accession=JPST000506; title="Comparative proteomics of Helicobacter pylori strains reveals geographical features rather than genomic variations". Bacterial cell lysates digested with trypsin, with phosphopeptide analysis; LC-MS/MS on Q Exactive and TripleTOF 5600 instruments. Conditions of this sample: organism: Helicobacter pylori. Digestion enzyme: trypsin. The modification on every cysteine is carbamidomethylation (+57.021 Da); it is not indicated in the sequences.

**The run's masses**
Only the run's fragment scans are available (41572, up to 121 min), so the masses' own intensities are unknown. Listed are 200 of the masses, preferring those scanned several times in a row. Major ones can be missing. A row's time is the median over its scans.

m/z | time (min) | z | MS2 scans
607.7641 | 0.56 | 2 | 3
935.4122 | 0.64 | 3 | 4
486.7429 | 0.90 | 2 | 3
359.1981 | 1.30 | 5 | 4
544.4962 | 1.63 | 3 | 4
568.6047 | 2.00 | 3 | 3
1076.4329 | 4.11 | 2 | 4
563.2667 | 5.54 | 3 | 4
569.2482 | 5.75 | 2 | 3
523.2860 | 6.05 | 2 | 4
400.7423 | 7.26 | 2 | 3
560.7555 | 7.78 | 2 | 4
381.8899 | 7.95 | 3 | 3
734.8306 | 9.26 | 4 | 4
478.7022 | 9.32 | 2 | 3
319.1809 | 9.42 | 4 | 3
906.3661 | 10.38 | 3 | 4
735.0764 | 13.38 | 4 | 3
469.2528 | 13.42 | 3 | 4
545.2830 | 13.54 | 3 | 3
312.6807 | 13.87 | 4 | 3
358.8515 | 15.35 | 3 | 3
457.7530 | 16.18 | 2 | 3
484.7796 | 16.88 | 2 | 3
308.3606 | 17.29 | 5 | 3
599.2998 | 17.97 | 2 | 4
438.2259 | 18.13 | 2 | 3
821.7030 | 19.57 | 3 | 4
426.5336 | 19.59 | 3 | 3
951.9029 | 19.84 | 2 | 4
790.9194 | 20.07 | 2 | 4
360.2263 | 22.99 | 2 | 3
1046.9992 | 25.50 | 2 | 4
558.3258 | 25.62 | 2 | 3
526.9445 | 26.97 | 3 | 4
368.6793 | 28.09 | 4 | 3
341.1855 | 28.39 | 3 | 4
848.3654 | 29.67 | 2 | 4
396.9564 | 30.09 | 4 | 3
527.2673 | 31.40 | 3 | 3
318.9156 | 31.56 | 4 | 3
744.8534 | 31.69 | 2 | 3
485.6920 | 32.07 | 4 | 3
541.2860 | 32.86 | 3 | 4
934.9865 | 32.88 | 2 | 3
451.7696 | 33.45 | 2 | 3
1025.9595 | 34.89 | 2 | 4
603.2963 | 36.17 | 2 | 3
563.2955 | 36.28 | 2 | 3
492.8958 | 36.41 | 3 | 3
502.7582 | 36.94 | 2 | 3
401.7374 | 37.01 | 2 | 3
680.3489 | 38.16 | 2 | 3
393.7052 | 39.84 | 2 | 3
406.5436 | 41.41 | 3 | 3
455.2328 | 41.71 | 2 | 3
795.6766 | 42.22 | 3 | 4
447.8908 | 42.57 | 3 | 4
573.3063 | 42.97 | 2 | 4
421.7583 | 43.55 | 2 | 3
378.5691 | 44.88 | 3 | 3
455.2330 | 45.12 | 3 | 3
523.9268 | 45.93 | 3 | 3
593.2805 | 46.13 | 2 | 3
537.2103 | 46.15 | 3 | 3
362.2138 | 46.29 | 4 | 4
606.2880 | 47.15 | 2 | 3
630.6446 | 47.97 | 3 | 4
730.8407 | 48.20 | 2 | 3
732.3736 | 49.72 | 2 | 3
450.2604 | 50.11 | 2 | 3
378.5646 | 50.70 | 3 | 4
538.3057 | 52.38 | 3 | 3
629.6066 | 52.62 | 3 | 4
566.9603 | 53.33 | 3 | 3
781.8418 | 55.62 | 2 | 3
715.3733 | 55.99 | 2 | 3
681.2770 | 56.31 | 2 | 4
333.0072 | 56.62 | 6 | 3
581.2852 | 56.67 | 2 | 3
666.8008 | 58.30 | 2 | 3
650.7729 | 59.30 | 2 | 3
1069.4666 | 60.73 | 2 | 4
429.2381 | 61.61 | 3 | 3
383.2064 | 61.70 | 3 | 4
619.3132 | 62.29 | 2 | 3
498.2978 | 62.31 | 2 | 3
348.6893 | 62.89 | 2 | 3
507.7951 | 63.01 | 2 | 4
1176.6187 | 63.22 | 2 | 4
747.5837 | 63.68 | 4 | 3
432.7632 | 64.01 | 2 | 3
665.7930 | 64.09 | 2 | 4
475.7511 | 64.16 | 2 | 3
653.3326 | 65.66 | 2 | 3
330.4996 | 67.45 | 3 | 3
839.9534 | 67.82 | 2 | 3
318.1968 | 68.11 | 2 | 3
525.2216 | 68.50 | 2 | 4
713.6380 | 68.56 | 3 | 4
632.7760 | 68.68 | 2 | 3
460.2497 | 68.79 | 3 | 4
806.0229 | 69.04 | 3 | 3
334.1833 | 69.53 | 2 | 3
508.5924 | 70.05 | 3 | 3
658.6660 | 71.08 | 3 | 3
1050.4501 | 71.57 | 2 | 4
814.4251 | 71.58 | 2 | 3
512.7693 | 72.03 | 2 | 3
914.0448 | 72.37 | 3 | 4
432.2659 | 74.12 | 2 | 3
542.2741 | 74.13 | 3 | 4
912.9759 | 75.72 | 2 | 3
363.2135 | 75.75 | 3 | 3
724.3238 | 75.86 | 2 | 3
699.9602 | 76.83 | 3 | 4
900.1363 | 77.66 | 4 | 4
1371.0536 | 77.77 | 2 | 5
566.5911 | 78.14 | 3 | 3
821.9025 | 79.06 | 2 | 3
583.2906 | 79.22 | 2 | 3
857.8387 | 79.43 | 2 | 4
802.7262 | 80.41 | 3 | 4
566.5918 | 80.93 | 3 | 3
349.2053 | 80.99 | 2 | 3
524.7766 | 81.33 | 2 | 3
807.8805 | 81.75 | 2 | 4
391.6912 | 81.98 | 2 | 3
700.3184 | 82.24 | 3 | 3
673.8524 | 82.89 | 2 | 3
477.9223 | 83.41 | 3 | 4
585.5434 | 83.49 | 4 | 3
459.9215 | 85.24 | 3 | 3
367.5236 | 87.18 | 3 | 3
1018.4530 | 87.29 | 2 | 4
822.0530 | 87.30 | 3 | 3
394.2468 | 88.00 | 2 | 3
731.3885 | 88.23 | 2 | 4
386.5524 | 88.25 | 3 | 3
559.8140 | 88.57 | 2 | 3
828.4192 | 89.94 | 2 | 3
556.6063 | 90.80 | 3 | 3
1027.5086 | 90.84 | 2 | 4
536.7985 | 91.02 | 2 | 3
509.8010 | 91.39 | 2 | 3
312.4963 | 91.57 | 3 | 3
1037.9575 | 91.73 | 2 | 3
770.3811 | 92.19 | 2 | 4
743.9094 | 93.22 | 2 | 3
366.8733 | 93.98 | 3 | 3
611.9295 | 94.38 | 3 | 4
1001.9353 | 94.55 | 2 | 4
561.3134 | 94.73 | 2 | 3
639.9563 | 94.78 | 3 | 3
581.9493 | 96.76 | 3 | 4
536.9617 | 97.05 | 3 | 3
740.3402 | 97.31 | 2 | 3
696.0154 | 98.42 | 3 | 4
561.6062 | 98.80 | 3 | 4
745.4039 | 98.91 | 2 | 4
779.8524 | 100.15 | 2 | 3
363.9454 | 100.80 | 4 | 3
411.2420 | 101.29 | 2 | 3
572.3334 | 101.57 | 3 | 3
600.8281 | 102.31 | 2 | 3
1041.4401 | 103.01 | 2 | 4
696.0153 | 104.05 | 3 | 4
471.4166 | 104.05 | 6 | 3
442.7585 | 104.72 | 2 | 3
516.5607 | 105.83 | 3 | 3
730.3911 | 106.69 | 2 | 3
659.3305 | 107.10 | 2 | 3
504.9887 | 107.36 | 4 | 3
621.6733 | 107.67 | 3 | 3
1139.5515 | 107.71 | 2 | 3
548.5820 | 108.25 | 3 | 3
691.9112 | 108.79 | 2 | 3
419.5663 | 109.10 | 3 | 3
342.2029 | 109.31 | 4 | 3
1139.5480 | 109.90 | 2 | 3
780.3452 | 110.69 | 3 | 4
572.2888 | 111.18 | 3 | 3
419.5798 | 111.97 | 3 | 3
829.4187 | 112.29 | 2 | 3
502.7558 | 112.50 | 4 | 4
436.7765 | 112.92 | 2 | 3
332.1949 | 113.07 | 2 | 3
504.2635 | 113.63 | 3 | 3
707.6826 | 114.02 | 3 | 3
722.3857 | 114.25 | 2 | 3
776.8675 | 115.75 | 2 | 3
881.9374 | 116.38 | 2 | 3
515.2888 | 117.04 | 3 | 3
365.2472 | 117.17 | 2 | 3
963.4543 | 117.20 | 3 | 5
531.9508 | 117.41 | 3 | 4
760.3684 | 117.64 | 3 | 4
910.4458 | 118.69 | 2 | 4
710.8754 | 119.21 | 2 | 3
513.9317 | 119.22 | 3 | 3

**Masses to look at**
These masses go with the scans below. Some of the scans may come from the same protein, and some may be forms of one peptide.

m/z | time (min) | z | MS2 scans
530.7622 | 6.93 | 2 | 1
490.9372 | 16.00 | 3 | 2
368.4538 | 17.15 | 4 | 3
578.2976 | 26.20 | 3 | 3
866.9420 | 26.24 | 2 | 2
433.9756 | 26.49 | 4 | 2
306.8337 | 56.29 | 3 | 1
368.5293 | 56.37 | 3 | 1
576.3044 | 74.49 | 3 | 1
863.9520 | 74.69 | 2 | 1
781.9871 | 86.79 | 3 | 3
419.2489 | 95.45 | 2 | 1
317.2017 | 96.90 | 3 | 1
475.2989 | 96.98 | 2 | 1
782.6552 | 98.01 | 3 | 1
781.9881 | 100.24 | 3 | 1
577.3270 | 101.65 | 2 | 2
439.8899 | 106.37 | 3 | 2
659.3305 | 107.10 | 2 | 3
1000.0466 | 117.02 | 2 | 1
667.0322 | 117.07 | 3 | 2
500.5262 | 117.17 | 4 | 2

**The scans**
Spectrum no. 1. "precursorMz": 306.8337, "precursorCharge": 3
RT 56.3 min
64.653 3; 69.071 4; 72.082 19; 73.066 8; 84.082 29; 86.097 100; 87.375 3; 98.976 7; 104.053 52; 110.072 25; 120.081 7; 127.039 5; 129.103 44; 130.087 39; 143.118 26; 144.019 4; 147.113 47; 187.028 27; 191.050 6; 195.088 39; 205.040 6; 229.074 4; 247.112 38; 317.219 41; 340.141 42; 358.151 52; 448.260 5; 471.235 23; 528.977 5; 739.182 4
Candidate: HGYLMGLK
Certainty: confident, 99%
Assigned peaks: 84.082 [immonium K-NH3], 86.097 [immonium L/I], 104.053 [immonium M], 110.072 [immonium H], 129.103 [y1-H2O], 130.087 [y1-NH3], 147.113 [y1], 195.088 [b2], 317.219 [y3], 340.141 [b3-H2O], 358.151 [b3], 448.260 [y4], 471.235 [b4]

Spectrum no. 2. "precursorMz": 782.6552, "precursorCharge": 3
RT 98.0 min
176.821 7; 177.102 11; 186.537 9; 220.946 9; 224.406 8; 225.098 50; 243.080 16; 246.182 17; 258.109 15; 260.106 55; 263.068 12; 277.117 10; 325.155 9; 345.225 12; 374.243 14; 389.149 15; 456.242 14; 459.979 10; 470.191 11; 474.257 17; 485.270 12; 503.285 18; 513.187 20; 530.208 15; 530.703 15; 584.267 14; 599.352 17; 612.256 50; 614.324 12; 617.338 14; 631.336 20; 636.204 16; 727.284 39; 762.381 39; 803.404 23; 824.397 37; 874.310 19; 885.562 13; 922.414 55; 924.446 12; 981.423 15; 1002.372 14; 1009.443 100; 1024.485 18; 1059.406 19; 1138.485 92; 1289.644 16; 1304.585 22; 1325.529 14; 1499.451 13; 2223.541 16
Candidate: SHGACVDM(ox)QGFESCMQEQVK as its M+2 isotope
Certainty: confident, 99%
Assigned peaks: 225.098 [b2], 246.182 [y2], 258.109 [internal QE], 260.106 [internal CV], 263.068 [internal DM(ox)], 277.117 [internal FE], 374.243 [y3], 389.149 [internal MQE], 485.270 [y4-H2O], 503.285 [y4], 513.187 [b5], 530.208 [b10++], 612.256 [b6], 631.336 [y5], 727.284 [b7], 762.381 [y6], 874.310 [b8], 922.414 [y7], 1002.372 [b9], 1009.443 [y8], 1059.406 [b10], 1138.485 [y9]

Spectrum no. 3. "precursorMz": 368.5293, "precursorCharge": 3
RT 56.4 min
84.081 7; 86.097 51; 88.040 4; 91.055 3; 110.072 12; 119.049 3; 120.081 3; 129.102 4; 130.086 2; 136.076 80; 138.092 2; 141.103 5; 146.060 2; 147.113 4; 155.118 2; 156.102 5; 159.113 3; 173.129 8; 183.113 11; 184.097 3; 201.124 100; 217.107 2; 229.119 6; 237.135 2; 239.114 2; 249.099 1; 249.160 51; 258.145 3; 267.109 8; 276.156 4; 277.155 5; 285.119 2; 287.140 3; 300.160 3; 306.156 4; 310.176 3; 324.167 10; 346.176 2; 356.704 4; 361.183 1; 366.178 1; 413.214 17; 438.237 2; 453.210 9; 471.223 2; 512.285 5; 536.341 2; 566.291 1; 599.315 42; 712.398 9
Candidate: DLYISVHEK
Certainty: confident, 99%
Assigned peaks: 84.081 [immonium K-NH3], 86.097 [immonium L/I], 88.040 [a1], 110.072 [immonium H], 129.102 [y1-H2O], 130.086 [y1-NH3], 136.076 [immonium Y], 147.113 [y1], 201.124 [a2], 229.119 [b2], 237.135 [internal VH], 239.114 [internal HE-CO], 249.099 [internal HE-H2O], 249.160 [internal LY-CO], 258.145 [y2-H2O], 267.109 [internal HE], 276.156 [y2], 277.155 [internal LY], 300.160 [y5++], 306.156 [internal SVH-H2O], 324.167 [internal SVH], 356.704 [y6++], 366.178 [internal VHE], 413.214 [y3], 438.237 [y7++], 453.210 [internal SVHE], 512.285 [y4], 599.315 [y5], 712.398 [y6]

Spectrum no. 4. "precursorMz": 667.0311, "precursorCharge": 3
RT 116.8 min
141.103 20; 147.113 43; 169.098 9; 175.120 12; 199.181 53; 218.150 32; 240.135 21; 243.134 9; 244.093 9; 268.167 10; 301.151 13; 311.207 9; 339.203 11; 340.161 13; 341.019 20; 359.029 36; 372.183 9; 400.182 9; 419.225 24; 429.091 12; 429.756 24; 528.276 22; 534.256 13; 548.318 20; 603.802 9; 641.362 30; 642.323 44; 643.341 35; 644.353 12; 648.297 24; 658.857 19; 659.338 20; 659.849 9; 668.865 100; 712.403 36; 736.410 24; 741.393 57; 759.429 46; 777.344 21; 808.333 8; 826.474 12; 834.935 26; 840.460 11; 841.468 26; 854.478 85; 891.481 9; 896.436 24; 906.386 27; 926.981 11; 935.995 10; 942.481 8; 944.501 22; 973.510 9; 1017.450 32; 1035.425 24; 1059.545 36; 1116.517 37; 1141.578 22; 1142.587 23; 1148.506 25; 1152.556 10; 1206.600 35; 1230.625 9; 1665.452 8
Candidate: KGDQVIAQVSDERLEIAK
Certainty: confident, 99%
Assigned peaks: 147.113 [y1], 169.098 [b2-NH3], 218.150 [y2], 301.151 [b3], 400.182 [internal GDQV], 429.756 [y7++], 528.276 [b5], 641.362 [b6], 644.353 [y11++], 712.403 [b7], 736.410 [y13++], 834.935 [b15++], 840.460 [b8], 841.468 [y7-NH3], 891.481 [b16++], 926.981 [b17++], 935.995 [y17++], 1141.578 [b11], 1142.587 [y10-NH3]

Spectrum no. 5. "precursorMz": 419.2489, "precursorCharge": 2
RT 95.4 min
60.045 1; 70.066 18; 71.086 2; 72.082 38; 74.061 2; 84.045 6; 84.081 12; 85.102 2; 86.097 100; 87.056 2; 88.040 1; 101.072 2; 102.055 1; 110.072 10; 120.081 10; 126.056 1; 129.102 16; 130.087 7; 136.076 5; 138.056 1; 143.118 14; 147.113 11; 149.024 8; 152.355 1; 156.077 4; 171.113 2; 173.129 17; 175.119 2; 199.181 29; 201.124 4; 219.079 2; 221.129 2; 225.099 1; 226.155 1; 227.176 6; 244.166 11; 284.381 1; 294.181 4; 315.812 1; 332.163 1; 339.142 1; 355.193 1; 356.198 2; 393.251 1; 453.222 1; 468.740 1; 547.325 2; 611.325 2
Candidate: LLAM(ox)VFK
Certainty: fairly confident, 95%
Assigned peaks: 72.082 [immonium V], 84.081 [immonium K-NH3], 86.097 [immonium L/I], 120.081 [immonium F], 129.102 [y1-H2O], 130.087 [y1-NH3], 147.113 [y1], 199.181 [a2], 219.079 [internal AM(ox)], 227.176 [b2], 294.181 [y2], 332.163 [internal LAM(ox)], 393.251 [y3], 547.325 [y5-CH4SO], 611.325 [y5]

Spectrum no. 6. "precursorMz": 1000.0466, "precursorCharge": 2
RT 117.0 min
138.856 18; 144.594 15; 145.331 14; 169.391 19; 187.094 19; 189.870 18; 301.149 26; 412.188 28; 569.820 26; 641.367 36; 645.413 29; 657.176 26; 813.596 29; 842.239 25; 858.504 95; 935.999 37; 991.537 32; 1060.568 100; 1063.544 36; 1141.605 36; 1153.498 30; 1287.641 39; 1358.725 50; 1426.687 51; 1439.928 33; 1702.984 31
Same neutral mass as scan 4, at another charge and at about the same time. Recurring here: scan 4's b3, b6 and y17++.
Candidate: KGDQVIAQVSDERLEIAK
Certainty: fairly confident, 90%
Assigned peaks: 301.149 [b3], 412.188 [b4-NH3], 641.367 [b6], 858.504 [y7], 935.999 [y17++], 991.537 [precursor-NH3++], 1060.568 [y9], 1141.605 [b11], 1358.725 [y12]

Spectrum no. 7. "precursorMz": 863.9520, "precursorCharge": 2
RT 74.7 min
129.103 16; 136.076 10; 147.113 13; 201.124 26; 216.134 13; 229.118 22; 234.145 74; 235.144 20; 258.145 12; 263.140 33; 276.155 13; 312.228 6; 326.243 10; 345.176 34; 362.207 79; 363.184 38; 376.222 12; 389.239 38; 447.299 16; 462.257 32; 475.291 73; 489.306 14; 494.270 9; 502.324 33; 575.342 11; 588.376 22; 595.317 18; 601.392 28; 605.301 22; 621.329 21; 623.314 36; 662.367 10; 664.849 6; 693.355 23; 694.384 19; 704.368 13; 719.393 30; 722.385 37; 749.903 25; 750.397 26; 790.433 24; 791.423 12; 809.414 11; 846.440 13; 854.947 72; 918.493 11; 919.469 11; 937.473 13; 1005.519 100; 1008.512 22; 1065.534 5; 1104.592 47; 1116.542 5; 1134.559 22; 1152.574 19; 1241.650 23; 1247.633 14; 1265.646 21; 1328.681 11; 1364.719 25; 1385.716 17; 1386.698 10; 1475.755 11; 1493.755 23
Candidate: EVLGSHVSQAGSLVESK
Certainty: confident, 99%
Assigned peaks: 129.103 [y1-H2O], 147.113 [y1], 201.124 [a2], 216.134 [y2-H2O], 229.118 [b2], 234.145 [y2], 258.145 [internal LGS], 345.176 [y3-H2O], 363.184 [y3], 462.257 [y4], 575.342 [y5], 595.317 [a6], 605.301 [b6-H2O], 621.329 [y12++], 623.314 [b6], 662.367 [y6], 664.849 [y13++], 693.355 [y14++], 704.368 [b7-H2O], 719.393 [y7], 722.385 [b7], 749.903 [y15++], 790.433 [y8], 809.414 [b8], 854.947 [precursor-H2O++], 918.493 [y9], 919.469 [b9-H2O], 937.473 [b9], 1005.519 [y10], 1008.512 [b10], 1065.534 [b11], 1104.592 [y11], 1134.559 [b12-H2O], 1152.574 [b12], 1241.650 [y12], 1247.633 [b13-H2O], 1265.646 [b13], 1328.681 [y13], 1364.719 [b14], 1385.716 [y14], 1475.755 [b15-H2O], 1493.755 [b15]

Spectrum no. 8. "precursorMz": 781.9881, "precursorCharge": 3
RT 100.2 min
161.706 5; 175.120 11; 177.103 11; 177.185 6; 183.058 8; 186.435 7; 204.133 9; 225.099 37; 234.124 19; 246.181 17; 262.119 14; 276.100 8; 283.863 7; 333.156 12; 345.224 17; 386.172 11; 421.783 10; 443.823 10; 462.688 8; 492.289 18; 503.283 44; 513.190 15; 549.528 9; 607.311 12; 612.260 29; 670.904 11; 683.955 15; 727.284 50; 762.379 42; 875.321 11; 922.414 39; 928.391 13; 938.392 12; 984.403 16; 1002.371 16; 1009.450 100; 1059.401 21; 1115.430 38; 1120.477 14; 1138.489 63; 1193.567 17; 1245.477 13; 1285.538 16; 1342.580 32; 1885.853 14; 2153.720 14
Candidate: SHGACVDM(ox)QGFESCMQEQVK
Certainty: confident, 99%
Assigned peaks: 225.099 [b2], 246.181 [y2], 276.100 [internal M(ox)Q], 333.156 [internal QGF], 503.283 [y4], 513.190 [b5], 612.260 [b6], 727.284 [b7], 762.379 [y6], 922.414 [y7], 1002.371 [b9], 1009.450 [y8], 1059.401 [b10], 1120.477 [y9-H2O], 1138.489 [y9], 1342.580 [y11]

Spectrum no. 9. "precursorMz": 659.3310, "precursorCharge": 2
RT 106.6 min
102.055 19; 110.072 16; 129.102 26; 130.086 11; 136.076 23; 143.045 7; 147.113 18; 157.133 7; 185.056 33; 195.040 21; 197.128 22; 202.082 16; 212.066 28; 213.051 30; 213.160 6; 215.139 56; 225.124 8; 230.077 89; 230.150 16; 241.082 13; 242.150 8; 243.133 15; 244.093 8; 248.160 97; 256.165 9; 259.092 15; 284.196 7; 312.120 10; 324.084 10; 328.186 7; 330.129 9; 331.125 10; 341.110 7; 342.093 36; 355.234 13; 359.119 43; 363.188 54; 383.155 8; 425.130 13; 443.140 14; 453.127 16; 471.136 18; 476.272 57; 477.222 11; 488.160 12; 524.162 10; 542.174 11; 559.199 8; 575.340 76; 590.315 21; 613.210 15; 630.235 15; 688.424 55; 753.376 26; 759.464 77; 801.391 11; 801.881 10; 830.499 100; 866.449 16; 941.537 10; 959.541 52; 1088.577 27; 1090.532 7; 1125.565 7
Candidate: DNEEAALVLDTK
Certainty: tentative, 50%
Runners-up: DNEEAAIVLDTK [tentative, 50%]
I/L variants: identical fragment masses.
Assigned peaks (first sequence): 102.055 [immonium E], 129.102 [y1-H2O], 130.086 [y1-NH3], 147.113 [y1], 202.082 [a2], 212.066 [b2-H2O], 213.051 [b2-NH3], 213.160 [internal LV], 230.077 [b2], 230.150 [y2-H2O], 241.082 [internal EE-H2O], 244.093 [internal NE], 248.160 [y2], 256.165 [internal AAL], 259.092 [internal EE], 284.196 [internal ALV], 312.120 [internal EEA-H2O], 328.186 [internal VLD], 330.129 [internal EEA], 331.125 [a3], 341.110 [b3-H2O], 342.093 [b3-NH3], 355.234 [internal AALV], 359.119 [b3], 363.188 [y3], 471.136 [b4-NH3], 476.272 [y4], 488.160 [b4], 542.174 [b5-NH3], 559.199 [b5], 575.340 [y5], 613.210 [b6-NH3], 630.235 [b6], 688.424 [y6], 759.464 [y7], 830.499 [y8], 941.537 [y9-H2O], 959.541 [y9], 1088.577 [y10]

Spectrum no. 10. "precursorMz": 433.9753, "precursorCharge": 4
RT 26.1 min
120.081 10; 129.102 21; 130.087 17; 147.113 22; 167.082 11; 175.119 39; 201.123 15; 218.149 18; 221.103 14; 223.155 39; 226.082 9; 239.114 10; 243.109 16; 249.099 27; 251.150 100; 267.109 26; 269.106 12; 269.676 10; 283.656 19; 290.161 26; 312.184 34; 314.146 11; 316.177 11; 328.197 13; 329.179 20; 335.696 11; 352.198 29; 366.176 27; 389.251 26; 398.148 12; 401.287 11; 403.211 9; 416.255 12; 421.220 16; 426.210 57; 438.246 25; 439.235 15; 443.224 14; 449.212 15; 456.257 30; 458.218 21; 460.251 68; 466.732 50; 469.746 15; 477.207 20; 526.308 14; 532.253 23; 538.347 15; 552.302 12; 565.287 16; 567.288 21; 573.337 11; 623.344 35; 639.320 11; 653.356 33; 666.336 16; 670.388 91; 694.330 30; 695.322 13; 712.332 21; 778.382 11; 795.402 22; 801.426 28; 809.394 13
Candidate: HLTSQVEHMPLNQAK
Certainty: confident, 99%
Assigned peaks: 129.102 [y1-H2O], 130.087 [y1-NH3], 147.113 [y1], 201.123 [y2-NH3], 218.149 [y2], 223.155 [a2], 239.114 [internal EH-CO], 243.109 [internal NQ], 249.099 [internal EH-H2O], 251.150 [b2], 267.109 [internal EH], 269.106 [internal HM], 314.146 [internal NQA], 328.197 [y3-H2O], 329.179 [y3-NH3], 335.696 [y6++], 352.198 [b3], 366.176 [internal VEH], 398.148 [internal EHM], 421.220 [b4-H2O], 439.235 [b4], 443.224 [y4-NH3], 458.218 [b8-NH3++], 460.251 [y4], 466.732 [b8++], 469.746 [y8++], 532.253 [b9++], 567.288 [b5], 573.337 [y5], 639.320 [y11-NH3++], 653.356 [y6-NH3], 670.388 [y6], 795.402 [b7], 801.426 [y7]

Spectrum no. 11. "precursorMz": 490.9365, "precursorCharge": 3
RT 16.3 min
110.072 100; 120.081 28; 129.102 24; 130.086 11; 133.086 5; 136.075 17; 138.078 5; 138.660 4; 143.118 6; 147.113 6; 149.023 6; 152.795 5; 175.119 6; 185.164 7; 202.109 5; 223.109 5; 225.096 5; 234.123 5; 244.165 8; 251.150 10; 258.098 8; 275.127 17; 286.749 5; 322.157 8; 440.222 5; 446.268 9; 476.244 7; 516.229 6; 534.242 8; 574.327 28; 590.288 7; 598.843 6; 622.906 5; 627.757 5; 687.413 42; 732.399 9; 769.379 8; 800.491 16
Candidate: HHSATHLLQSALR
Certainty: confident, 99%
Assigned peaks: 110.072 [immonium H], 175.119 [y1], 225.096 [internal HS], 251.150 [internal HL], 275.127 [b2], 446.268 [y4], 516.229 [b5-H2O], 534.242 [b5], 574.327 [y5], 598.843 [y11++], 687.413 [y6], 800.491 [y7]

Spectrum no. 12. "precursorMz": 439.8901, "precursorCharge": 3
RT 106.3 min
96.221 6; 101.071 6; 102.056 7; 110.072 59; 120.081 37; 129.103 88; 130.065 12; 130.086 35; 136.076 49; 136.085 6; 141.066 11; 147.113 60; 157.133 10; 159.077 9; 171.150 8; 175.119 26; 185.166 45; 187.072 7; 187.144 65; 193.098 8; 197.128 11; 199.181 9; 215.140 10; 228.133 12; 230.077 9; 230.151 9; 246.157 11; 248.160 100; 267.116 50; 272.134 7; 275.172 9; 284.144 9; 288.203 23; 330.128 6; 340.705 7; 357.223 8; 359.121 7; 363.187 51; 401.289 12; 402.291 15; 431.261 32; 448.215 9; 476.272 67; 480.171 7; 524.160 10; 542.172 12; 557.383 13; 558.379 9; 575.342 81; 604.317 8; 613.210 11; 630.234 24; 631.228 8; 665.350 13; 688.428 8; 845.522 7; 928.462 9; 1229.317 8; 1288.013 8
Candidate: DNEEAALVLDTK
Certainty: tentative, 50%
Runners-up: DNEEAAIVLDTK [tentative, 50%]
I/L variants: identical fragment masses.
Assigned peaks (first sequence): 102.056 [immonium E], 129.103 [y1-H2O], 130.086 [y1-NH3], 147.113 [y1], 230.077 [b2], 230.151 [y2-H2O], 248.160 [y2], 330.128 [internal EEA], 359.121 [b3], 363.187 [y3], 476.272 [y4], 542.172 [b5-NH3], 575.342 [y5], 613.210 [b6-NH3], 630.234 [b6], 688.428 [y6]

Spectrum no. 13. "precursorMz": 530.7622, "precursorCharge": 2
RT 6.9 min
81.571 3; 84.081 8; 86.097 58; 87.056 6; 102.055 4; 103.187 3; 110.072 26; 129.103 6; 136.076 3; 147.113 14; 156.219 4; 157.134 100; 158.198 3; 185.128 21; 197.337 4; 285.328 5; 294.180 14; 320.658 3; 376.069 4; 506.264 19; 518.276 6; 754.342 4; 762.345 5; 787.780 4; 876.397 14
Candidate: ALNDEELEK
Certainty: confident, 99%
Assigned peaks: 84.081 [immonium K-NH3], 86.097 [immonium L/I], 87.056 [immonium N], 102.055 [immonium E], 129.103 [y1-H2O], 147.113 [y1], 157.134 [a2], 185.128 [b2], 518.276 [y4], 762.345 [y6], 876.397 [y7]

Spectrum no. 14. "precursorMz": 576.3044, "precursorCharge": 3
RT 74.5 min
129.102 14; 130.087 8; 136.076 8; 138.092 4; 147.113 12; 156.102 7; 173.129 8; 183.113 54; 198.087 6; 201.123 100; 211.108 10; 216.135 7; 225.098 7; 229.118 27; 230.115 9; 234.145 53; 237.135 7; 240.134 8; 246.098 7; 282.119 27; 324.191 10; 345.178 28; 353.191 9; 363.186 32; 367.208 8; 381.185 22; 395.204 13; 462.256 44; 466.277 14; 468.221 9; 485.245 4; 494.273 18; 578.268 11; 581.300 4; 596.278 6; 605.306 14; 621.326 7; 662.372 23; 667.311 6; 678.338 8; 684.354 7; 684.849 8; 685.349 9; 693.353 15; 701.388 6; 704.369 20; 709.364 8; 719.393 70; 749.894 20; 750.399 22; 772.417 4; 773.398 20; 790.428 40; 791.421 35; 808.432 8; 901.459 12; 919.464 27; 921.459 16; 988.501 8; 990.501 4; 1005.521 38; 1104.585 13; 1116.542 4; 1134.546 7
Same neutral mass as scan 7, at another charge and at about the same time. Shared peaks include scan 7's y6, y7, y8, y10, y11, y12++, y14++ and y15++.
Candidate: EVLGSHVSQAGSLVESK
Certainty: confident, 99%
Assigned peaks: 129.102 [y1-H2O], 130.087 [y1-NH3], 147.113 [y1], 201.123 [a2], 211.108 [b2-H2O], 216.135 [y2-H2O], 225.098 [internal SH], 229.118 [b2], 234.145 [y2], 237.135 [internal HV], 282.119 [internal GSH], 324.191 [b3-H2O], 345.178 [y3-H2O], 363.186 [y3], 381.185 [internal GSHV], 395.204 [internal LGSH], 462.256 [y4], 605.306 [b6-H2O], 621.326 [y12++], 662.372 [y6], 684.354 [y14-H2O++], 693.353 [y14++], 701.388 [y7-H2O], 704.369 [b7-H2O], 719.393 [y7], 749.894 [y15++], 750.399 [y15++ iso1], 772.417 [y8-H2O], 773.398 [y8-NH3], 790.428 [y8], 901.459 [y9-NH3], 919.464 [b9-H2O], 988.501 [y10-NH3], 990.501 [b10-H2O], 1005.521 [y10], 1104.585 [y11], 1134.546 [b12-H2O]

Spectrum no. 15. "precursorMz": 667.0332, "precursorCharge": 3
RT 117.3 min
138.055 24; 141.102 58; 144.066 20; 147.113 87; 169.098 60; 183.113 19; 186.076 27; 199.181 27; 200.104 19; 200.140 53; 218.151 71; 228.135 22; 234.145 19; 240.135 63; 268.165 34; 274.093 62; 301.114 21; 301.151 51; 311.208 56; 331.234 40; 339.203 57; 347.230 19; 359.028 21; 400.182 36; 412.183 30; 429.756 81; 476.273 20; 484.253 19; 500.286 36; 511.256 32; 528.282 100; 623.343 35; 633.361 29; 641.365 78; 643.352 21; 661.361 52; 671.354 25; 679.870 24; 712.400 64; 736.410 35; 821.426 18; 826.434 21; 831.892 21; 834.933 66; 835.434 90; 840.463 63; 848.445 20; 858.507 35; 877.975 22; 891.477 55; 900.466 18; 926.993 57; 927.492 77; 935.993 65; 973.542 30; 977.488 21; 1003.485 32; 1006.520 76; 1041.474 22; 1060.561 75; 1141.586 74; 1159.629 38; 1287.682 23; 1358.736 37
Same neutral mass as scan 6, at another charge and at about the same time. Recurring here: that scan's b3, b6, b11, y7, y9, y12 and y17++.
Candidate: KGDQVIAQVSDERLEIAK
Certainty: confident, 99%
Assigned peaks: 147.113 [y1], 169.098 [b2-NH3], 200.104 [internal AQ], 200.140 [y2-H2O], 218.151 [y2], 228.135 [internal QV], 301.114 [internal GDQ], 301.151 [b3], 331.234 [y3], 400.182 [internal GDQV], 412.183 [b4-NH3], 429.756 [y7++], 500.286 [a5], 511.256 [b5-NH3], 528.282 [b5], 641.365 [b6], 661.361 [precursor-NH3+++], 671.354 [y12-NH3++], 679.870 [y12++], 712.400 [b7], 736.410 [y13++], 834.933 [b15++], 835.434 [b15++ iso1], 840.463 [b8], 858.507 [y7], 891.477 [b16++], 926.993 [b17++], 927.492 [y17-NH3++], 935.993 [y17++], 973.542 [y8], 1060.561 [y9], 1141.586 [b11], 1159.629 [y10], 1287.682 [y11], 1358.736 [y12]

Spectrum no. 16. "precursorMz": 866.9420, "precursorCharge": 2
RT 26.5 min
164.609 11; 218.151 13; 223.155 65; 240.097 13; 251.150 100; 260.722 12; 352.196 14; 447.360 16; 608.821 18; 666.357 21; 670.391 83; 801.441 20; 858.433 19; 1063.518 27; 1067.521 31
Same neutral mass as scan 10, at another charge and at about the same time. The peaks in common include scan 10's b2, b3, y2, y6 and y7.
Candidate: HLTSQVEHMPLNQAK
Certainty: fairly confident, 90%
Assigned peaks: 218.151 [y2], 223.155 [a2], 251.150 [b2], 352.196 [b3], 666.357 [b6], 670.391 [y6], 801.441 [y7], 858.433 [precursor-NH3++], 1063.518 [b9], 1067.521 [y9]

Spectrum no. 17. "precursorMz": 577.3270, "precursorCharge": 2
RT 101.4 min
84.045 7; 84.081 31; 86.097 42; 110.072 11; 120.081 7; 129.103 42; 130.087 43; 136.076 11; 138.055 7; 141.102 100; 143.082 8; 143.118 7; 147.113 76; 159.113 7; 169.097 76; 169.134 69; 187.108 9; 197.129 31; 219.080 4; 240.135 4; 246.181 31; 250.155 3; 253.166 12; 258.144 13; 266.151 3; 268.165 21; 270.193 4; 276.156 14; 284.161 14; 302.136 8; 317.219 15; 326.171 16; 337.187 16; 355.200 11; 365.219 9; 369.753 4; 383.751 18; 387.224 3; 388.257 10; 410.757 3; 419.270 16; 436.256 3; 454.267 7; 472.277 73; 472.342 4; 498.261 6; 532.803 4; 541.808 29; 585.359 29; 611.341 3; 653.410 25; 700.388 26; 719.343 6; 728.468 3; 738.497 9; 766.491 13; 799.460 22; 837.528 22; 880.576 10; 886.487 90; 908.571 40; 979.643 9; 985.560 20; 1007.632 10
Candidate: APVSVDLPVEK
Certainty: confident, 99%
Assigned peaks: 84.045 [immonium E-H2O], 84.081 [immonium K-NH3], 86.097 [immonium L/I], 129.103 [y1-H2O], 130.087 [y1-NH3], 141.102 [a2], 147.113 [y1], 159.113 [internal VS-CO], 169.097 [b2], 169.134 [internal PV-CO], 187.108 [internal VS], 197.129 [internal PV], 250.155 [b3-H2O], 258.144 [y2-H2O], 266.151 [internal PVS-H2O], 268.165 [b3], 276.156 [y2], 284.161 [internal PVS], 302.136 [internal SVD], 326.171 [internal DLP], 337.187 [b4-H2O], 355.200 [b4], 436.256 [b5-H2O], 454.267 [b5], 472.277 [y4], 532.803 [y10-H2O++], 541.808 [y10++], 585.359 [y5], 611.341 [internal PVSVDL], 700.388 [y6], 799.460 [y7], 886.487 [y8], 985.560 [y9]
Further peaks fit a co-eluting peptide: LRGVLNIAAVK (2+, m/z 577.37): 246.181 [y2], 270.193 [b2], 317.219 [y3], 388.257 [y4], 653.410 [b6], 728.468 [y7], 766.491 [b7], 837.528 [b8], 908.571 [b9], 1007.632 [b10]

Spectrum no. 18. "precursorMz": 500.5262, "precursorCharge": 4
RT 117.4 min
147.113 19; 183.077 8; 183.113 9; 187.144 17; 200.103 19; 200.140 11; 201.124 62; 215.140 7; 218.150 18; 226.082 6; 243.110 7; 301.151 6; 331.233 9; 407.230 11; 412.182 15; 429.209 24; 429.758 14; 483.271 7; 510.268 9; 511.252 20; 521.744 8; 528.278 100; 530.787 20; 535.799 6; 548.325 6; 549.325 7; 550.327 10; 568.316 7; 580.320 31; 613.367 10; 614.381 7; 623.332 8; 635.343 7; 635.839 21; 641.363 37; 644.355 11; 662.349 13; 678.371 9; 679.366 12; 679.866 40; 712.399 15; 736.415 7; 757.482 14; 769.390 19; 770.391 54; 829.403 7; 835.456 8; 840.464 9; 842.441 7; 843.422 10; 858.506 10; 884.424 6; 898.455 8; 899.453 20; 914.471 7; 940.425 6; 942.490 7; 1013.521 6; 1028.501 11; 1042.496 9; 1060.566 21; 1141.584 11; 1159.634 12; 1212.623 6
The same neutral mass as scan 15, at another charge and at about the same time. Shared peaks include scan 15's y2, y3, y7, y7++, y9, y10, y12++ and y13++.
Candidate: KGDQVIAQVSDERLEIAK
Certainty: confident, 99%
Assigned peaks: 147.113 [y1], 200.103 [internal AQ], 200.140 [y2-H2O], 201.124 [y2-NH3], 218.150 [y2], 301.151 [b3], 331.233 [y3], 412.182 [b4-NH3], 429.209 [b4], 429.758 [y7++], 510.268 [b5-H2O], 511.252 [b5-NH3], 528.278 [b5], 530.787 [y9++], 580.320 [y10++], 613.367 [a6], 635.343 [y11-H2O++], 635.839 [y11-NH3++], 641.363 [b6], 644.355 [y11++], 679.866 [y12++], 712.399 [b7], 736.415 [y13++], 840.464 [b8], 858.506 [y7], 1060.566 [y9], 1141.584 [b11], 1159.634 [y10]

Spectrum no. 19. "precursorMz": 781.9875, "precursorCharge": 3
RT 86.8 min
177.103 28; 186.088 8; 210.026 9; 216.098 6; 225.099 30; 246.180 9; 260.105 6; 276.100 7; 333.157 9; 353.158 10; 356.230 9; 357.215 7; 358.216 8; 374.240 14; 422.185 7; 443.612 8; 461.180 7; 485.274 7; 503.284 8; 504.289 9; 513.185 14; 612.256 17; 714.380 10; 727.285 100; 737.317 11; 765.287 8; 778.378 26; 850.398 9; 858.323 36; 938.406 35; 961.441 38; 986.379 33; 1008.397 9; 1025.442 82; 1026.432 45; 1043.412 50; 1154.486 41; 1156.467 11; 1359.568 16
The same precursor as scan 8, but 13 min earlier. A modification may sit on another residue here, which would move the fragments between the two sites. The peaks in common include scan 8's b2, b5, b6, b7, y2 and y4.
Candidate: SHGACVDMQGFESCM(ox)QEQVK
Certainty: confident, 99%
Assigned peaks: 186.088 [internal QG], 225.099 [b2], 246.180 [y2], 260.105 [internal CV], 276.100 [internal M(ox)Q], 333.157 [internal QGF], 353.158 [b4], 356.230 [y3-H2O], 357.215 [y3-NH3], 374.240 [y3], 485.274 [y4-H2O], 503.284 [y4], 513.185 [b5], 612.256 [b6], 714.380 [y6-CH4SO], 727.285 [b7], 778.378 [y6], 858.323 [b8], 938.406 [y7], 961.441 [y8-CH4SO], 986.379 [b9], 1025.442 [y8], 1043.412 [b10], 1154.486 [y9]

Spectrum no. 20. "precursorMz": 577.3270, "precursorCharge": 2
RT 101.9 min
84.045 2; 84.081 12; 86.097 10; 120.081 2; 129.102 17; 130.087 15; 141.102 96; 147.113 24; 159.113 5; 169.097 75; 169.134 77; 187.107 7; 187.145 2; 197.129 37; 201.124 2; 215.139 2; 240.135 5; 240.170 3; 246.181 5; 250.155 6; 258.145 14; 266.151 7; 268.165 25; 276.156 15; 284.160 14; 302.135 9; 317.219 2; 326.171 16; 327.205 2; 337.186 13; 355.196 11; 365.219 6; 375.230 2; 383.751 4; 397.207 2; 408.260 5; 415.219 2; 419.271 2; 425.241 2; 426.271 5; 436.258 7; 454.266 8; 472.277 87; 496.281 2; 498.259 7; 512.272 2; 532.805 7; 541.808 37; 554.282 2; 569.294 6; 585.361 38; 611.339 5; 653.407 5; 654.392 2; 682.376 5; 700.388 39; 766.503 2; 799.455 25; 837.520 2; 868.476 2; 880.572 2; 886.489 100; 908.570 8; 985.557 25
Same precursor as scan 17. Recurring here: that scan's y2, y4, y5, y6, y7, y8, y9 and y10++.
Candidate: APVSVDLPVEK
Certainty: confident, 99%
Assigned peaks: 84.045 [immonium E-H2O], 84.081 [immonium K-NH3], 86.097 [immonium L/I], 129.102 [y1-H2O], 130.087 [y1-NH3], 141.102 [a2], 147.113 [y1], 159.113 [internal VS-CO], 169.097 [b2], 169.134 [internal PV-CO], 187.107 [internal VS], 197.129 [internal PV], 240.170 [a3], 250.155 [b3-H2O], 258.145 [y2-H2O], 266.151 [internal PVS-H2O], 268.165 [b3], 276.156 [y2], 284.160 [internal PVS], 302.135 [internal SVD], 326.171 [internal DLP], 327.205 [a4], 337.186 [b4-H2O], 355.196 [b4], 415.219 [internal SVDL], 425.241 [internal VDLP], 426.271 [a5], 436.258 [b5-H2O], 454.266 [b5], 472.277 [y4], 498.259 [internal PVSVD], 532.805 [y10-H2O++], 541.808 [y10++], 569.294 [b6], 585.361 [y5], 611.339 [internal PVSVDL], 682.376 [b7], 700.388 [y6], 799.455 [y7], 868.476 [y8-H2O], 886.489 [y8], 985.557 [y9]

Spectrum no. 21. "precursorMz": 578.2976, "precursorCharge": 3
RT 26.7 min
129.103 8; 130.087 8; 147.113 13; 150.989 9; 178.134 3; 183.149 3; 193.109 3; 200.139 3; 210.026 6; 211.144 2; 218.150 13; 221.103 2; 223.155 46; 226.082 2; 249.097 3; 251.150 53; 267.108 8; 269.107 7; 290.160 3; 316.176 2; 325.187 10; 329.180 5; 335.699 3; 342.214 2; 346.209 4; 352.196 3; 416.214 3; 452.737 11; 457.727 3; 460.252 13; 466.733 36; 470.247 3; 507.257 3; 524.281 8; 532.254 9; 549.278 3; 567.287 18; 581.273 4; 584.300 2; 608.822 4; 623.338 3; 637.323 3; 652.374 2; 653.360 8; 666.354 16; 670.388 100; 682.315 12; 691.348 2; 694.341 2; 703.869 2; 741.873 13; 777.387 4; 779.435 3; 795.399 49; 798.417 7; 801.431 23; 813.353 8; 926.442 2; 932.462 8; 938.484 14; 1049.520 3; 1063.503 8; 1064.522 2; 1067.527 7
The same neutral mass as scan 10, at another charge. The peaks in common include scan 10's b8++, b9++, y1, y2, y4, y6, y6++ and y7.
Candidate: HLTSQVEHMPLNQAK
Certainty: confident, 99%
Assigned peaks: 129.103 [y1-H2O], 130.087 [y1-NH3], 147.113 [y1], 183.149 [internal PL-CO], 200.139 [y2-H2O], 211.144 [internal PL], 218.150 [y2], 223.155 [a2], 249.097 [internal EH-H2O], 251.150 [b2], 267.108 [internal EH], 269.107 [internal HM], 325.187 [internal PLN], 329.180 [y3-NH3], 335.699 [y6++], 346.209 [y3], 352.196 [b3], 416.214 [internal TSQV], 457.727 [b8-H2O++], 460.252 [y4], 466.733 [b8++], 524.281 [internal PLNQA], 532.254 [b9++], 549.278 [b5-H2O], 567.287 [b5], 637.323 [b11++], 653.360 [y6-NH3], 666.354 [b6], 670.388 [y6], 691.348 [y12++], 694.341 [b12++], 741.873 [y13++], 777.387 [b7-H2O], 795.399 [b7], 798.417 [y14++], 801.431 [y7], 932.462 [b8], 938.484 [y8], 1049.520 [y9-H2O], 1063.503 [b9], 1067.527 [y9]

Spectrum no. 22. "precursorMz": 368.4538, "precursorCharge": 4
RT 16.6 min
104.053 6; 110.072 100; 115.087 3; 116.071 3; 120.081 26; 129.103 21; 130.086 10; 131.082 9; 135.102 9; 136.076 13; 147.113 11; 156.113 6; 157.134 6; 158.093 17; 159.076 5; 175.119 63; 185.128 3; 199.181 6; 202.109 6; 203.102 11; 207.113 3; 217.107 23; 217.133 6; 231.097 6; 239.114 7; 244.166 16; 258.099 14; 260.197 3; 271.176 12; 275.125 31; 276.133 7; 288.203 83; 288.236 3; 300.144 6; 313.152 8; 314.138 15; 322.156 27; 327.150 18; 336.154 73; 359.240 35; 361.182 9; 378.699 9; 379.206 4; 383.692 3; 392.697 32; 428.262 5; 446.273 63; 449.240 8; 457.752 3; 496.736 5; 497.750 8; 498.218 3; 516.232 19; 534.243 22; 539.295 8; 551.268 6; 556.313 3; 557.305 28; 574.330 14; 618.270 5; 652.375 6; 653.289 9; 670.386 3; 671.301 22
Same neutral mass as scan 11, in a different charge state and at about the same time. The peaks in common include that scan's b2, b5, y1, y4 and y5.
Candidate: HHSATHLLQSALR
Certainty: confident, 99%
Assigned peaks: 110.072 [immonium H], 131.082 [internal SA-CO], 157.134 [internal AL-CO], 158.093 [y1-NH3], 159.076 [internal SA], 175.119 [y1], 185.128 [internal AL], 239.114 [internal TH], 271.176 [y2-NH3], 275.125 [b2], 288.203 [y2], 327.150 [b6-H2O++], 336.154 [b6++], 359.240 [y3], 383.692 [b7-H2O++], 392.697 [b7++], 428.262 [y4-H2O], 446.273 [y4], 449.240 [b8++], 516.232 [b5-H2O], 534.243 [b5], 557.305 [y5-NH3], 574.330 [y5], 653.289 [b6-H2O], 670.386 [y6-NH3], 671.301 [b6]

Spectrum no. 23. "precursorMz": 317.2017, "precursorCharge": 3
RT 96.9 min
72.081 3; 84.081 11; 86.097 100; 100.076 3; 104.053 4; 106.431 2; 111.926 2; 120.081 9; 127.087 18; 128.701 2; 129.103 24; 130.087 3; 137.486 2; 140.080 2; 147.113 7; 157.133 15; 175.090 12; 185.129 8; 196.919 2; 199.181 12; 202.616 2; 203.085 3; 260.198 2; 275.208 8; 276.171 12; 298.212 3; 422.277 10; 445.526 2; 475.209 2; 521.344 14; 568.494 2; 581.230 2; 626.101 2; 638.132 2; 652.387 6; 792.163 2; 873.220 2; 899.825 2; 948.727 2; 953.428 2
Candidate: LLAMVFKK
Certainty: fairly confident, 95%
Assigned peaks: 72.081 [immonium V], 84.081 [immonium K-NH3], 86.097 [immonium L/I], 104.053 [immonium M], 120.081 [immonium F], 129.103 [y1-H2O], 130.087 [y1-NH3], 147.113 [y1], 157.133 [internal LA-CO], 175.090 [internal AM-CO], 185.129 [internal LA], 199.181 [a2], 203.085 [internal AM], 275.208 [y2], 276.171 [internal FK], 298.212 [b3], 422.277 [y3], 521.344 [y4], 652.387 [y5]

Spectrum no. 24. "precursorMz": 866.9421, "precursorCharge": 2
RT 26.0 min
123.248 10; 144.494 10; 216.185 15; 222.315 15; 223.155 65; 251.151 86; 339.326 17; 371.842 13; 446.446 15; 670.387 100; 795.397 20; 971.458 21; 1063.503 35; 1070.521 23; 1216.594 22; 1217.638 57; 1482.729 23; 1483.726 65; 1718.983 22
Same precursor as scan 16. Recurring here: scan 16's b2, b9 and y6.
Candidate: HLTSQVEHMPLNQAK
Certainty: tentative, 60%
Assigned peaks: 223.155 [a2], 251.151 [b2], 670.387 [y6], 795.397 [b7], 1063.503 [b9], 1482.729 [y13]

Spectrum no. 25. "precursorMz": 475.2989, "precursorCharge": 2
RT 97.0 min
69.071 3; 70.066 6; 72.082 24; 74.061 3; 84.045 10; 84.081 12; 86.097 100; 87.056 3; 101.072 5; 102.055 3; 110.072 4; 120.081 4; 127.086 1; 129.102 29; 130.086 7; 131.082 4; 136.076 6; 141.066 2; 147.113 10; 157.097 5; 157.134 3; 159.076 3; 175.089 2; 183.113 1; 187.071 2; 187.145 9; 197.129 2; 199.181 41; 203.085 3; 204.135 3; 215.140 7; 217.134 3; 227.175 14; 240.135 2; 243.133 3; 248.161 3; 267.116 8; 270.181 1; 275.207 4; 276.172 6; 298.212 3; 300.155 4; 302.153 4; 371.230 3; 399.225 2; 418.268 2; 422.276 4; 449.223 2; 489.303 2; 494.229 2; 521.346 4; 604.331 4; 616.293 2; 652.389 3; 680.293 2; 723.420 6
The same neutral mass as scan 23, in a different charge state and at about the same time. Shared peaks include scan 23's b3, y1, y2, y3, y4 and y5.
Candidate: LLAMVFKK
Certainty: confident, 99%
Assigned peaks: 72.082 [immonium V], 84.081 [immonium K-NH3], 86.097 [immonium L/I], 120.081 [immonium F], 129.102 [y1-H2O], 130.086 [y1-NH3], 147.113 [y1], 175.089 [internal AM-CO], 199.181 [a2], 203.085 [internal AM], 227.175 [b2], 275.207 [y2], 276.172 [internal FK], 298.212 [b3], 302.153 [internal AMV], 422.276 [y3], 449.223 [internal AMVF], 521.346 [y4], 652.389 [y5], 723.420 [y6]

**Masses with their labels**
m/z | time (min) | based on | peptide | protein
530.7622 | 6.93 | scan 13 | ALNDEELEK | alaS
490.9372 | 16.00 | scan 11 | HHSATHLLQSALR | alaS
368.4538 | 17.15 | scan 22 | HHSATHLLQSALR | alaS
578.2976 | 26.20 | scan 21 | HLTSQVEHMPLNQAK | a variant or close relative of alaS
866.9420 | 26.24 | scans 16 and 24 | HLTSQVEHMPLNQAK | a variant or close relative of alaS
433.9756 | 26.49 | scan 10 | HLTSQVEHMPLNQAK | a variant or close relative of alaS
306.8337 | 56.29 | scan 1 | HGYLMGLK | alaS
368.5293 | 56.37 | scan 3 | DLYISVHEK | alaS
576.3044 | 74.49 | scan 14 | EVLGSHVSQAGSLVESK | alaS
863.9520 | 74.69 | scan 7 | EVLGSHVSQAGSLVESK | alaS
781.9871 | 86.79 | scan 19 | SHGACVDMQGFESCM(ox)QEQVK | a variant or close relative of alaS
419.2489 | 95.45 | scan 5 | LLAM(ox)VFK | alaS
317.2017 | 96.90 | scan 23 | LLAMVFKK | alaS
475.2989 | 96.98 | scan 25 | LLAMVFKK | alaS
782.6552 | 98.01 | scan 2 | SHGACVDM(ox)QGFESCMQEQVK as its M+2 isotope | a variant or close relative of alaS
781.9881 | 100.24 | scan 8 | SHGACVDM(ox)QGFESCMQEQVK | a variant or close relative of alaS
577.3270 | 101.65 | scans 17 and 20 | APVSVDLPVEK | a variant or close relative of alaS
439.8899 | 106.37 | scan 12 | DNEEAALVLDTK (I or L uncertain) | a variant or close relative of alaS
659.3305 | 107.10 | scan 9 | DNEEAALVLDTK (I or L uncertain) | a variant or close relative of alaS
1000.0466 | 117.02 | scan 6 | KGDQVIAQVSDERLEIAK | a variant or close relative of alaS
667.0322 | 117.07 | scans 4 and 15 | KGDQVIAQVSDERLEIAK | a variant or close relative of alaS
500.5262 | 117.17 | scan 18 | KGDQVIAQVSDERLEIAK | a variant or close relative of alaS

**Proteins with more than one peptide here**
- Scans 1, 2, 3, 4, 5, 6, 7, 8, 9, 10, 11, 12, 13, 14, 15, 16, 17, 18, 19, 20, 21, 22, 23 and 25: 12 peptides of Alanine--tRNA ligase (alaS, P56452) or of its close relatives. Scan 24 may belong here too.